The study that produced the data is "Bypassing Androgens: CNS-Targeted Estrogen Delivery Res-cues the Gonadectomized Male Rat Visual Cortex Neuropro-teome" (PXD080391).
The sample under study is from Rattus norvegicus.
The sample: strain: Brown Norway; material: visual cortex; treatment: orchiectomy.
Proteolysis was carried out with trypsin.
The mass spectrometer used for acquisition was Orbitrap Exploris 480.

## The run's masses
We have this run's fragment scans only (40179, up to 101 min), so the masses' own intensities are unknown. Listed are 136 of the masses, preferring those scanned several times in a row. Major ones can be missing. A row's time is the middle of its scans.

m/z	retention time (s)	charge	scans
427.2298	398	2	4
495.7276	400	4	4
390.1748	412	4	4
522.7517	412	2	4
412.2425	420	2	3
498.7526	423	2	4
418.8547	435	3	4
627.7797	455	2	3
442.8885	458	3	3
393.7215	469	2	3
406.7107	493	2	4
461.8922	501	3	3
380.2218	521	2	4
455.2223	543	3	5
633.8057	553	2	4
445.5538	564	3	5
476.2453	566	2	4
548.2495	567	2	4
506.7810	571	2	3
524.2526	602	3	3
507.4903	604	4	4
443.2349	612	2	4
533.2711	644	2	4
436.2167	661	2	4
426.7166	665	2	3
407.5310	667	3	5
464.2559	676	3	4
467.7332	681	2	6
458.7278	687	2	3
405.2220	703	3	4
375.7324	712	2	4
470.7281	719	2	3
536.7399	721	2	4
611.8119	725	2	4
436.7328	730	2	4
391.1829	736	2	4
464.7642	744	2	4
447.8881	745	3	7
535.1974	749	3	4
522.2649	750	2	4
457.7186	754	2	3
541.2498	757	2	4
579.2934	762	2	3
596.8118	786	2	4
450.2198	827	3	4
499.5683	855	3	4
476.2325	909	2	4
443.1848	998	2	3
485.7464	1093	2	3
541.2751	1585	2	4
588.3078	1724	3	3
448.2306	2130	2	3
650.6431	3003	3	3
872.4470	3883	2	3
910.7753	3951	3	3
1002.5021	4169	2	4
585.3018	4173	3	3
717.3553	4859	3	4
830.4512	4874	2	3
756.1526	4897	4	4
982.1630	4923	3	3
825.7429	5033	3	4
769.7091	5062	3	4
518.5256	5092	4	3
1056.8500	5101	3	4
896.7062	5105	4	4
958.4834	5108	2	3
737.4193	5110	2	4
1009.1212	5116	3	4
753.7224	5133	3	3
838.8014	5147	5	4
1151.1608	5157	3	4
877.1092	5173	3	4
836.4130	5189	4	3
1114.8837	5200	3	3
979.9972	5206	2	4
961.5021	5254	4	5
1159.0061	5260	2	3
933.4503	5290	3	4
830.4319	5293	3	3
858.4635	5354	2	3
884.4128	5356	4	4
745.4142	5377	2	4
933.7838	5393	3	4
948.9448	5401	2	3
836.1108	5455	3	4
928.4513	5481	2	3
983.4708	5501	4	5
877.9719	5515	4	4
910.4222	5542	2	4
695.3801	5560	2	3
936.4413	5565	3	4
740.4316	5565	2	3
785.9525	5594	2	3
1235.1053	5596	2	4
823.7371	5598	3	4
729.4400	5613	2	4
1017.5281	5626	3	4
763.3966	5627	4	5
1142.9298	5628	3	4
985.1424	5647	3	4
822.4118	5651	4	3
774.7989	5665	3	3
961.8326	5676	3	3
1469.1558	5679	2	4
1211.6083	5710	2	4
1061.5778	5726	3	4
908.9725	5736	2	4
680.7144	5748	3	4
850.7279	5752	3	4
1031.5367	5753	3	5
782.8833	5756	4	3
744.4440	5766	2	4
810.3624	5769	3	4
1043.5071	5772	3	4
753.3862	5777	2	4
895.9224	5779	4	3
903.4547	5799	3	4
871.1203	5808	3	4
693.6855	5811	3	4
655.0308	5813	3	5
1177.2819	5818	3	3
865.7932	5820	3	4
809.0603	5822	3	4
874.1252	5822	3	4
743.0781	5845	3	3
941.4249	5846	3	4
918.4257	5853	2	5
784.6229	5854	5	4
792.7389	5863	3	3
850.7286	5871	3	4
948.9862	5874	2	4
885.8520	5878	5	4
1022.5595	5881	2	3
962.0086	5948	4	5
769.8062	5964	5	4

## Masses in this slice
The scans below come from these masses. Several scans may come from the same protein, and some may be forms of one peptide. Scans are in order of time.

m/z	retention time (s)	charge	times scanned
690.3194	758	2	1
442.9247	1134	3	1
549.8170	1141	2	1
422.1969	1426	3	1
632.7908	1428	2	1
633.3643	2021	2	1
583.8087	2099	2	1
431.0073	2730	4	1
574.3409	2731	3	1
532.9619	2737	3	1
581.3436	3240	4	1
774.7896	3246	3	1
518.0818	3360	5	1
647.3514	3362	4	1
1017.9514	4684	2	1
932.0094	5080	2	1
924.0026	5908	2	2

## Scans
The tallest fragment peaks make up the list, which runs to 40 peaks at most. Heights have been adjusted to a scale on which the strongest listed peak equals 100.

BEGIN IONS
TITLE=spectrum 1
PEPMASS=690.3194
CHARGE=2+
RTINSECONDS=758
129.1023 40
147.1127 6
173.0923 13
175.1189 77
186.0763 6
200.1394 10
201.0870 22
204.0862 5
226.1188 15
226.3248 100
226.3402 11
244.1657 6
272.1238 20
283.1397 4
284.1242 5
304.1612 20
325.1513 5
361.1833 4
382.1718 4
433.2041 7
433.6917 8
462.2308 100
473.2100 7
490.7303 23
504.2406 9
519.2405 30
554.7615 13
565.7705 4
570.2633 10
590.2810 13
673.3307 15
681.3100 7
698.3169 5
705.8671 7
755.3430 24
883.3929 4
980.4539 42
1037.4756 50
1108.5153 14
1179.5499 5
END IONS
Peptide: EAAAGPQGQHEER
Estimated probability: 99%
Source protein: Microtubule-associated protein 1S (Map1s, P0C5W1)
Interpreted peaks: a2 (173.0923); y1 (175.1189); b2 (201.0870); internal PQ (226.1188); b3 (272.1238); internal GPQ (283.1397); y2 (304.1612); b4-H2O (325.1513); b5-H2O (382.1718); y3 (433.2041); y7-NH3^2 (433.6917); y8^2 (490.7303); y9^2 (519.2405); y10^2 (554.7615); y4 (570.2633); y11^2 (590.2810); precursor-H2O^2 (681.3100); y5 (698.3169); y6 (755.3430); y7 (883.3929); y8 (980.4539); y9 (1037.4756); y10 (1108.5153); y11 (1179.5499)

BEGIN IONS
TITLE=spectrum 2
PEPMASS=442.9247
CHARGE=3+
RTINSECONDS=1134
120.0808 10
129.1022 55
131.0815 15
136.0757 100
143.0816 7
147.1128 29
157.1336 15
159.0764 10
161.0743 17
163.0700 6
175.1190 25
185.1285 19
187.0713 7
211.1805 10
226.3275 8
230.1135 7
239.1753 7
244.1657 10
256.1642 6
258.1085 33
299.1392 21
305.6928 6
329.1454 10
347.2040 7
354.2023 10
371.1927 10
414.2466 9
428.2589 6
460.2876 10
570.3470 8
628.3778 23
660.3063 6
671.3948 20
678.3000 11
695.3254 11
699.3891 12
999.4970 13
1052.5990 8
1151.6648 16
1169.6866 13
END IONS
Peptide: SAVRREPALATR
Estimated probability: 99%
Source protein: Microtubule-associated protein 1S (Map1s, P0C5W1)
Interpreted peaks: a2 (131.0815); b2 (159.0764); y1 (175.1190); internal ALA (256.1642); y3 (347.2040); b4 (414.2466); y4 (460.2876); b5 (570.3470); y6 (628.3778); a6 (671.3948); b6 (699.3891); y9-NH3 (1052.5990); y10-NH3 (1151.6648)

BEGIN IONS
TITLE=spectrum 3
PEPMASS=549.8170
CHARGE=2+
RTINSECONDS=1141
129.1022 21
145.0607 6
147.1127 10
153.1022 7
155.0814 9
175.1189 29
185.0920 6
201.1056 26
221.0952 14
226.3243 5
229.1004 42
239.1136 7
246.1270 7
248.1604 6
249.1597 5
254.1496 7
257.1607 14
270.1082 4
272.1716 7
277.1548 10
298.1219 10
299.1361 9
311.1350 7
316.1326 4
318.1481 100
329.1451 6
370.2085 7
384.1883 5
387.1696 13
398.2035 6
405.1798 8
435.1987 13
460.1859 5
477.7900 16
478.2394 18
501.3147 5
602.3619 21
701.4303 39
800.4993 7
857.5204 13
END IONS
Peptide: SGPGVVTTKPR
Estimated probability: 99%
Source protein: Microtubule-associated protein 1S (Map1s, P0C5W1)
Interpreted peaks: b2 (145.0607); y1 (175.1189); internal PGV (254.1496); y2 (272.1716); b4 (299.1361); a5 (370.2085); b5 (398.2035); y9^2 (477.7900); y4 (501.3147); y5 (602.3619); y6 (701.4303); y7 (800.4993); y8 (857.5204)

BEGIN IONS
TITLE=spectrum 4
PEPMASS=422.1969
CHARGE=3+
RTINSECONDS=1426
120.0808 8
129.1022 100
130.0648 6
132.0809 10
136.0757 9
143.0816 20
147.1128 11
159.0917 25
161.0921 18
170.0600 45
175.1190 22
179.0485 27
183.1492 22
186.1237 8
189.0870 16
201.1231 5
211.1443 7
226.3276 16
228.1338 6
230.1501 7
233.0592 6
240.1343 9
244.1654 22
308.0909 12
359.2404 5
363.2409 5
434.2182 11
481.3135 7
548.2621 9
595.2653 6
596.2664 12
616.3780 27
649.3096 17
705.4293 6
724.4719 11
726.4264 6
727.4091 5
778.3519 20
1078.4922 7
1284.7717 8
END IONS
Peptide: WDGKETNC[+57.0215]VR
Estimated probability: 99%
Source protein: Fatty acid-binding protein, brain (Fabp7, P55051)
Interpreted peaks: immonium W (159.0917); y1 (175.1190); y3 (434.2182); y4 (548.2621); y5 (649.3096); y6 (778.3519); y9 (1078.4922)

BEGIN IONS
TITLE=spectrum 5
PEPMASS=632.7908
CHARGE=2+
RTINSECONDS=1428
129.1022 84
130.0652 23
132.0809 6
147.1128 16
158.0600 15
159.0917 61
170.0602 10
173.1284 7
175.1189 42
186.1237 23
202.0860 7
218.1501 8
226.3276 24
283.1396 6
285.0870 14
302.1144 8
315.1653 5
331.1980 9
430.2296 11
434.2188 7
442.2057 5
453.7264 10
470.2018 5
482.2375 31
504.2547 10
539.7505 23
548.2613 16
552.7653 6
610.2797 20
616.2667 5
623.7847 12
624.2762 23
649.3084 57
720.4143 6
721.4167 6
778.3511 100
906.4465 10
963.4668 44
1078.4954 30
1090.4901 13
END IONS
Same neutral mass as scan 4, in a different charge state and at about the same time. Recurring here: that scan's y1, y3, y4, y5, y6 and y9.
Peptide: WDGKETNC[+57.0215]VR
Estimated probability: 99%
Source protein: Fatty acid-binding protein, brain (Fabp7, P55051)
Interpreted peaks: immonium W (159.0917); y1 (175.1189); internal GK (186.1237); b2 (302.1144); internal GKE (315.1653); y3 (434.2188); y7^2 (453.7264); b4-NH3 (470.2018); y8^2 (482.2375); y9^2 (539.7505); y4 (548.2613); b5 (616.2667); precursor-H2O^2 (623.7847); precursor-NH3^2 (624.2762); y5 (649.3084); y6 (778.3511); y7 (906.4465); y8 (963.4668); y9 (1078.4954)

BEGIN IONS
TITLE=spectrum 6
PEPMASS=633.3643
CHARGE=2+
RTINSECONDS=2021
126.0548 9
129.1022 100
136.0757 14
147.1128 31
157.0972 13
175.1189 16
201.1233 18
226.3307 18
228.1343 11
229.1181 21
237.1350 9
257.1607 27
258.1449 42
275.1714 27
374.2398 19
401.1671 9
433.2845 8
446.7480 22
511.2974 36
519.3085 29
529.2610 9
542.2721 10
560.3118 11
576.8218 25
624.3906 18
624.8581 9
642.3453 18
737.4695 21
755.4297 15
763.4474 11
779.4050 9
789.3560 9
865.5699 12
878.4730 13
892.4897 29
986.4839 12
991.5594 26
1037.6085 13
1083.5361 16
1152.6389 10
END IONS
Peptide: LDGDKLIHVQK
Estimated probability: 99%
Source protein: Fatty acid-binding protein, brain (Fabp7, P55051)
Interpreted peaks: y1-H2O (129.1022); y1 (147.1128); a2 (201.1233); internal VQ (228.1343); b2 (229.1181); internal HV (237.1350); y2-H2O (257.1607); a3 (258.1449); y2 (275.1714); y3 (374.2398); b4 (401.1671); y7^2 (433.2845); b8^2 (446.7480); y4 (511.2974); y9^2 (519.3085); b5 (529.2610); b10^2 (560.3118); y10^2 (576.8218); b6 (642.3453); y6 (737.4695); b7 (755.4297); y7 (865.5699); b8 (892.4897); b9 (991.5594); y9 (1037.6085); y10 (1152.6389)

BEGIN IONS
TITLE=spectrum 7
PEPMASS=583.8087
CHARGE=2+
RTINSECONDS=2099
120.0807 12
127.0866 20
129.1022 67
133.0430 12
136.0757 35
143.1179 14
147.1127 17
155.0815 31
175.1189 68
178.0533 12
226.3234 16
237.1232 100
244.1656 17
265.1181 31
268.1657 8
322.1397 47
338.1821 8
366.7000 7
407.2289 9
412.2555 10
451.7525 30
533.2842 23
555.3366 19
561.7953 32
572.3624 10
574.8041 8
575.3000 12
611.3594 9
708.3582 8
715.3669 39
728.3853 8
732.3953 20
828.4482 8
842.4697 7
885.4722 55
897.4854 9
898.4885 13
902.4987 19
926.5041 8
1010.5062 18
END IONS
Peptide: TYGIC[+57.0215]GAIRR
Estimated probability: 99%
Source protein: Small ribosomal subunit protein eS21 (Rps21, P05765)
Interpreted peaks: immonium C(cam) (133.0430); immonium Y (136.0757); y1 (175.1189); a2 (237.1232); b2 (265.1181); b3 (322.1397); y6^2 (366.7000); y8^2 (451.7525); y9^2 (533.2842); y5-NH3 (555.3366); y5 (572.3624); precursor-H2O^2 (574.8041); precursor-NH3^2 (575.3000); y6-NH3 (715.3669); y6 (732.3953); y7-NH3 (828.4482); y8-NH3 (885.4722); y8 (902.4987)

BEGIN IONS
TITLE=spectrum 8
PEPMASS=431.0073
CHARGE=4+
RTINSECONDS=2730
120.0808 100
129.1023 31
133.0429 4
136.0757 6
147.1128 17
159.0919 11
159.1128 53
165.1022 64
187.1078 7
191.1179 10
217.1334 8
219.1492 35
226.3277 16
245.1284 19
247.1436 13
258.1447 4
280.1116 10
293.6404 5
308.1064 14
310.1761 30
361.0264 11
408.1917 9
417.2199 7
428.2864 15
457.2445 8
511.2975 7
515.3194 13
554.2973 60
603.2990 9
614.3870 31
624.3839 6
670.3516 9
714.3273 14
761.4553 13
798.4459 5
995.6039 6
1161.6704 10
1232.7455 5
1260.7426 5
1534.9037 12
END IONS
Peptide: SVIRLDGDKLIHVQK
Estimated probability: 90%
Source protein: Fatty acid-binding protein, brain (Fabp7, P55051)
Interpreted peaks: y1-H2O (129.1023); y1 (147.1128); a2 (159.1128); b2 (187.1078); y2-NH3 (258.1447); y4 (511.2975); y5 (624.3839); y13 (1534.9037)
Probably mixed in: VFVSPLAK (2+), giving b2 (247.1436); y4 (428.2864); y5 (515.3194); y6 (614.3870); y7 (761.4553)

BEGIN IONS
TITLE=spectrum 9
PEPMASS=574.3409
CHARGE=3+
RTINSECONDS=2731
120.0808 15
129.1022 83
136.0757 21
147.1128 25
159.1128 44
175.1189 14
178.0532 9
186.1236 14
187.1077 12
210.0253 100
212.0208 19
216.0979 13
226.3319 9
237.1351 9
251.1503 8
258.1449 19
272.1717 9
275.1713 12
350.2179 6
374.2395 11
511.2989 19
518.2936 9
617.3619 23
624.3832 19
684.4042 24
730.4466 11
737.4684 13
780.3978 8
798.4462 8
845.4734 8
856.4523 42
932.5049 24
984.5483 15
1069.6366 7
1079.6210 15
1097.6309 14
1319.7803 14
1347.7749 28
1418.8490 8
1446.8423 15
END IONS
The same neutral mass as scan 8, at another charge and at about the same time. Shared peaks include that scan's b2, y1, y4 and y5.
Peptide: SVIRLDGDKLIHVQK
Estimated probability: 99%
Source protein: Fatty acid-binding protein, brain (Fabp7, P55051)
Interpreted peaks: y1-H2O (129.1022); y1 (147.1128); a2 (159.1128); b2 (187.1077); internal HV (237.1351); internal IH (251.1503); y2-NH3 (258.1449); y2 (275.1713); internal IHV (350.2179); y3 (374.2395); y4 (511.2989); y5 (624.3832); b6 (684.4042); y6 (737.4684); b8 (856.4523); b9 (984.5483); a10 (1069.6366); b10-H2O (1079.6210); b10 (1097.6309); a12 (1319.7803); b12 (1347.7749); a13 (1418.8490); b13 (1446.8423)

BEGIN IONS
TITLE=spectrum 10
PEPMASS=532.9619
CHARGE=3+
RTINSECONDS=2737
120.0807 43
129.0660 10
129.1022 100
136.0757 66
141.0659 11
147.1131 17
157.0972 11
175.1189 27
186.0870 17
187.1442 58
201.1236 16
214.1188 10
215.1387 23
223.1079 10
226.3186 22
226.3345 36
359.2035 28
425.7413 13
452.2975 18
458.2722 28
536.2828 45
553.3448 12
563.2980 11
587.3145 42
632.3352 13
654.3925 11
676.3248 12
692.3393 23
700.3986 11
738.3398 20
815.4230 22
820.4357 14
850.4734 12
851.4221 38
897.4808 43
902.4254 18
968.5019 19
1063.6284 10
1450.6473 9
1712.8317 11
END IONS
Peptide: RPVVTTQDLEVPSR
Estimated probability: 99%
Source protein: Microtubule-associated protein 1S (Map1s, P0C5W1)
Interpreted peaks: y1 (175.1189); y3 (359.2035); b4 (452.2975); y4 (458.2722); b5 (553.3448); y5 (587.3145); b6 (654.3925); y6 (700.3986); y7 (815.4230); b8 (897.4808)

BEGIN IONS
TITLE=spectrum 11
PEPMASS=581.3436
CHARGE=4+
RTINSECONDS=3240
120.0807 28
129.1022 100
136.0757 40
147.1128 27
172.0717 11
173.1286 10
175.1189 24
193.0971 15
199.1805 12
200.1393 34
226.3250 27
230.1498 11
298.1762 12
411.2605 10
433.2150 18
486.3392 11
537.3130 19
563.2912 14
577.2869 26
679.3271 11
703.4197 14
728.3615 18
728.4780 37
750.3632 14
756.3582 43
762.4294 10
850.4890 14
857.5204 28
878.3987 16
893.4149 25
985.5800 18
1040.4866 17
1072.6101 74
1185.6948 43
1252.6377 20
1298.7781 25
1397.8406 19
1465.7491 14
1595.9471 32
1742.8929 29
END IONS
Peptide: QVGNVTKPTVIISQEGGKVVIR
Estimated probability: 90%
Source protein: Fatty acid-binding protein, brain (Fabp7, P55051)
Interpreted peaks: y1 (175.1189); a2 (200.1393); internal PTV (298.1762); internal PTVI (411.2605); y4 (486.3392); y7 (728.4780); y8 (857.5204); y9 (985.5800); y10 (1072.6101); y11 (1185.6948); y12 (1298.7781); y13 (1397.8406); y15 (1595.9471)
Probably mixed in: FREWHHFLVVNMK (3+), giving y1 (147.1128); y6 (703.4197); b5 (756.3582); y7 (850.4890); b6 (893.4149); b7 (1040.4866); b9 (1252.6377); b11 (1465.7491)

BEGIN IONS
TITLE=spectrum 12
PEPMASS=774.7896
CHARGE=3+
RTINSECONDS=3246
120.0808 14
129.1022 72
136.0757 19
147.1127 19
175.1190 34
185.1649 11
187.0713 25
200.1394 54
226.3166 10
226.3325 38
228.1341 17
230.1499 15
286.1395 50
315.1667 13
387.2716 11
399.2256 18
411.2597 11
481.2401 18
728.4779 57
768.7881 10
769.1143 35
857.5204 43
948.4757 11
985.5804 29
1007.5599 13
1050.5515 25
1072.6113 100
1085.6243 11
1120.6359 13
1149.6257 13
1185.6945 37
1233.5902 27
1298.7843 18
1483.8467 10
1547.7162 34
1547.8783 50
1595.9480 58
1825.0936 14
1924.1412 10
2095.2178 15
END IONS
The same neutral mass as scan 11, in a different charge state and at about the same time. Shared peaks include that scan's y1, y7, y8, y9, y10, y11, y12 and y15.
Peptide: QVGNVTKPTVIISQEGGKVVIR
Estimated probability: 99%
Source protein: Fatty acid-binding protein, brain (Fabp7, P55051)
Interpreted peaks: y1 (175.1190); internal EG (187.0713); a2 (200.1394); b2 (228.1341); internal TK (230.1499); internal NVT (315.1667); y3 (387.2716); internal PTVI (411.2597); b5-NH3 (481.2401); y7 (728.4779); precursor-H2O^3 (768.7881); precursor-NH3^3 (769.1143); y8 (857.5204); y9 (985.5804); b10-NH3 (1007.5599); y10 (1072.6113); b11-NH3 (1120.6359); y11 (1185.6945); y12 (1298.7843); y15 (1595.9480); y17 (1825.0936); y20 (2095.2178)

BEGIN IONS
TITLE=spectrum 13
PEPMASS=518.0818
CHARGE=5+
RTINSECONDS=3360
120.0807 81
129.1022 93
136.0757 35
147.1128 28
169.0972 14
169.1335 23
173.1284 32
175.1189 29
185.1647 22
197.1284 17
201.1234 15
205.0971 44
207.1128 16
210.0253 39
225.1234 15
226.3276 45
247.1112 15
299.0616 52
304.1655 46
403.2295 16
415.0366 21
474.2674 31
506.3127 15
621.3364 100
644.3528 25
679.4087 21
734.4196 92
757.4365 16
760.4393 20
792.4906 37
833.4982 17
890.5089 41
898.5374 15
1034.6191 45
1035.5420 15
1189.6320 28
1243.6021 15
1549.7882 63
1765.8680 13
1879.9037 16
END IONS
Peptide: LKPVIGVNTDPERSEGHLC[+57.0215]LPVR
Estimated probability: 90%
Source protein: NAD kinase 2, mitochondrial (Nadk2, Q1HCL7)
Interpreted peaks: y1 (175.1189); y5 (644.3528); y6 (757.4365); y13 (1549.7882); y15 (1765.8680); y16 (1879.9037)

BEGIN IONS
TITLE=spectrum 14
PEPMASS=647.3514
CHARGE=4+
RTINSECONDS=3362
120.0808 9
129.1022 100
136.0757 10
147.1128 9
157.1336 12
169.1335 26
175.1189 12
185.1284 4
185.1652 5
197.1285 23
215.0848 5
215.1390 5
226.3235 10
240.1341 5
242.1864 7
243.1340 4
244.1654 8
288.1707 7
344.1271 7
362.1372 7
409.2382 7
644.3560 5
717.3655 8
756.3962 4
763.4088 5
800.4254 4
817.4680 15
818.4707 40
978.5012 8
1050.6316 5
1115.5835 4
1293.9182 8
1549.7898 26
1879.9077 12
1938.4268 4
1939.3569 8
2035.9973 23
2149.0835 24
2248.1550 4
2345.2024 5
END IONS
The same neutral mass as scan 13, in a different charge state and at about the same time. Recurring here: that scan's y1, y5, y13 and y16.
Peptide: LKPVIGVNTDPERSEGHLC[+57.0215]LPVR
Estimated probability: 90%
Source protein: NAD kinase 2, mitochondrial (Nadk2, Q1HCL7)
Interpreted peaks: y1 (175.1189); b2 (242.1864); y5 (644.3560); y20-H2O^2 (1115.5835); y13 (1549.7898); y16 (1879.9077); y18 (2035.9973); y19 (2149.0835); y20 (2248.1550); y21 (2345.2024)

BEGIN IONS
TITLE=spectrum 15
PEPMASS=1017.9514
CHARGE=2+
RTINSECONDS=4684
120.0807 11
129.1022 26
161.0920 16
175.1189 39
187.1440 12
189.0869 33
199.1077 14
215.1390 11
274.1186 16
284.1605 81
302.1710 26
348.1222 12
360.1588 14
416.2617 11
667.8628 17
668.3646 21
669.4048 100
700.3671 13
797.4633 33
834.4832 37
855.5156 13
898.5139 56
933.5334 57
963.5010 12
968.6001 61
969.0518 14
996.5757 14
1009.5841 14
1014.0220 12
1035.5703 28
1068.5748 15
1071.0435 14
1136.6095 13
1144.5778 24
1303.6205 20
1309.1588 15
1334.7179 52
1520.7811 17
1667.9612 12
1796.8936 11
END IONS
Peptide: SWEDVDPDVC[+57.0215]SLDEQLK
Estimated probability: 60%
Source protein: Microtubule-associated protein 1S (Map1s, P0C5W1), if the peptide is right
Interpreted peaks: y1-H2O (129.1022); b2 (274.1186); y11 (1303.6205)
Probably mixed in: STLMDTLFNTKFEGEPTTHTQPGVQLR (3+), giving y1 (175.1189); b2 (189.0869); b3 (302.1710); y3 (416.2617); y6 (669.4048); y7 (797.4633); y8 (898.5139); y9 (1035.5703); y10 (1136.6095); y12 (1334.7179); y14 (1520.7811); y16 (1796.8936)

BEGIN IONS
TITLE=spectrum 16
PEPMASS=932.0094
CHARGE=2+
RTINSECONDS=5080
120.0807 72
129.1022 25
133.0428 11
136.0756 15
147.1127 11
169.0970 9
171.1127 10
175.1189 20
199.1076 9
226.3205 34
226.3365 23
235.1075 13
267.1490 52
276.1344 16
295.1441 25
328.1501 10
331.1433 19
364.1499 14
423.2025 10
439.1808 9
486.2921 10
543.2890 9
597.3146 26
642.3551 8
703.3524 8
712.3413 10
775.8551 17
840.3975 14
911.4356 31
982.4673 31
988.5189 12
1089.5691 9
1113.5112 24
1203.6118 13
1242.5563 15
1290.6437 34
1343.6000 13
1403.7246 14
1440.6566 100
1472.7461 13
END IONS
Peptide: YAELSEEDLKQLLALK
Estimated probability: 60%
Source protein: NAD kinase 2, mitochondrial (Nadk2, Q1HCL7), if the peptide is right
Interpreted peaks: y1-H2O (129.1022); immonium Y (136.0756); y1 (147.1127); b2 (235.1075); b3 (364.1499)
Probably mixed in: FFQPTEMAAQDFFQR (2+), giving y1 (175.1189); b2 (295.1441); b3 (423.2025); y4 (597.3146); y5 (712.3413); y6 (840.3975); y7 (911.4356); y8 (982.4673); y9 (1113.5112); y10 (1242.5563); y11 (1343.6000); y12 (1440.6566)

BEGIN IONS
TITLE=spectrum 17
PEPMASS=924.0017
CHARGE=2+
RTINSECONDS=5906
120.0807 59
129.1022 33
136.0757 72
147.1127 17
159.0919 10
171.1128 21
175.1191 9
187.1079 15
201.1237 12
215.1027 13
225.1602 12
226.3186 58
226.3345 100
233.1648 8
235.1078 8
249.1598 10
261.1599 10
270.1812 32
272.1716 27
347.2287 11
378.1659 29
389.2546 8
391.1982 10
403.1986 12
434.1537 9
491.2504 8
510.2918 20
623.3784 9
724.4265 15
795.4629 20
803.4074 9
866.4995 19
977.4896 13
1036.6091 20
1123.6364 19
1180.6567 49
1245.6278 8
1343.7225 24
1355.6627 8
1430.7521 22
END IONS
Peptide: IGVFSYGSGLAATLYSLK
Estimated probability: 99%
Source protein: Hydroxymethylglutaryl-CoA synthase, cytoplasmic (Hmgcs1, P17425)
Interpreted peaks: immonium F (120.0807); y1-H2O (129.1022); immonium Y (136.0757); y1 (147.1127); b2 (171.1128); internal SL (201.1237); internal FS (235.1078); b3 (270.1812); y3 (347.2287); internal GVFS (391.1982); y4 (510.2918); y5 (623.3784); y6 (724.4265); y7 (795.4629); y8 (866.4995); y10 (1036.6091); y11 (1123.6364); y12 (1180.6567); y13 (1343.7225); y14 (1430.7521)

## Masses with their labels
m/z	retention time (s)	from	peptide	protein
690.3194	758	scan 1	EAAAGPQGQHEER	Map1s
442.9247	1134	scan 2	SAVRREPALATR	Map1s
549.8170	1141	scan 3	SGPGVVTTKPR	Map1s
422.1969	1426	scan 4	WDGKETNC[+57.0215]VR	Fabp7
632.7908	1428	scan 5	WDGKETNC[+57.0215]VR	Fabp7
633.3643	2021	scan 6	LDGDKLIHVQK	Fabp7
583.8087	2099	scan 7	TYGIC[+57.0215]GAIRR	Rps21
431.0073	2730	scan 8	SVIRLDGDKLIHVQK	Fabp7
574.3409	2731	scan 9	SVIRLDGDKLIHVQK	Fabp7
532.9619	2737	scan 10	RPVVTTQDLEVPSR	Map1s
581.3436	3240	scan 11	QVGNVTKPTVIISQEGGKVVIR	Fabp7
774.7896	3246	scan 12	QVGNVTKPTVIISQEGGKVVIR	Fabp7
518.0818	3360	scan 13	LKPVIGVNTDPERSEGHLC[+57.0215]LPVR	Nadk2
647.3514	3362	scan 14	LKPVIGVNTDPERSEGHLC[+57.0215]LPVR	Nadk2
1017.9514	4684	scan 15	SWEDVDPDVC[+57.0215]SLDEQLK (uncertain)	Map1s, if the peptide is right
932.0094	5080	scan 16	YAELSEEDLKQLLALK (uncertain)	Nadk2, if the peptide is right
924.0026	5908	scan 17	IGVFSYGSGLAATLYSLK	Hmgcs1

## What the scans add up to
- Scans 1, 2, 3 and 10: 4 peptides of Microtubule-associated protein 1S (Map1s, P0C5W1). These scans cover residues 306-318, 446-459, 487-498 and 519-529 of its 972 residues. Scan 15 may belong here too.
- Scans 4, 5, 6, 8, 9, 11 and 12: 4 peptides of Fatty acid-binding protein, brain (Fabp7, P55051). These scans cover residues 32-53 and 83-107 of its 132 residues.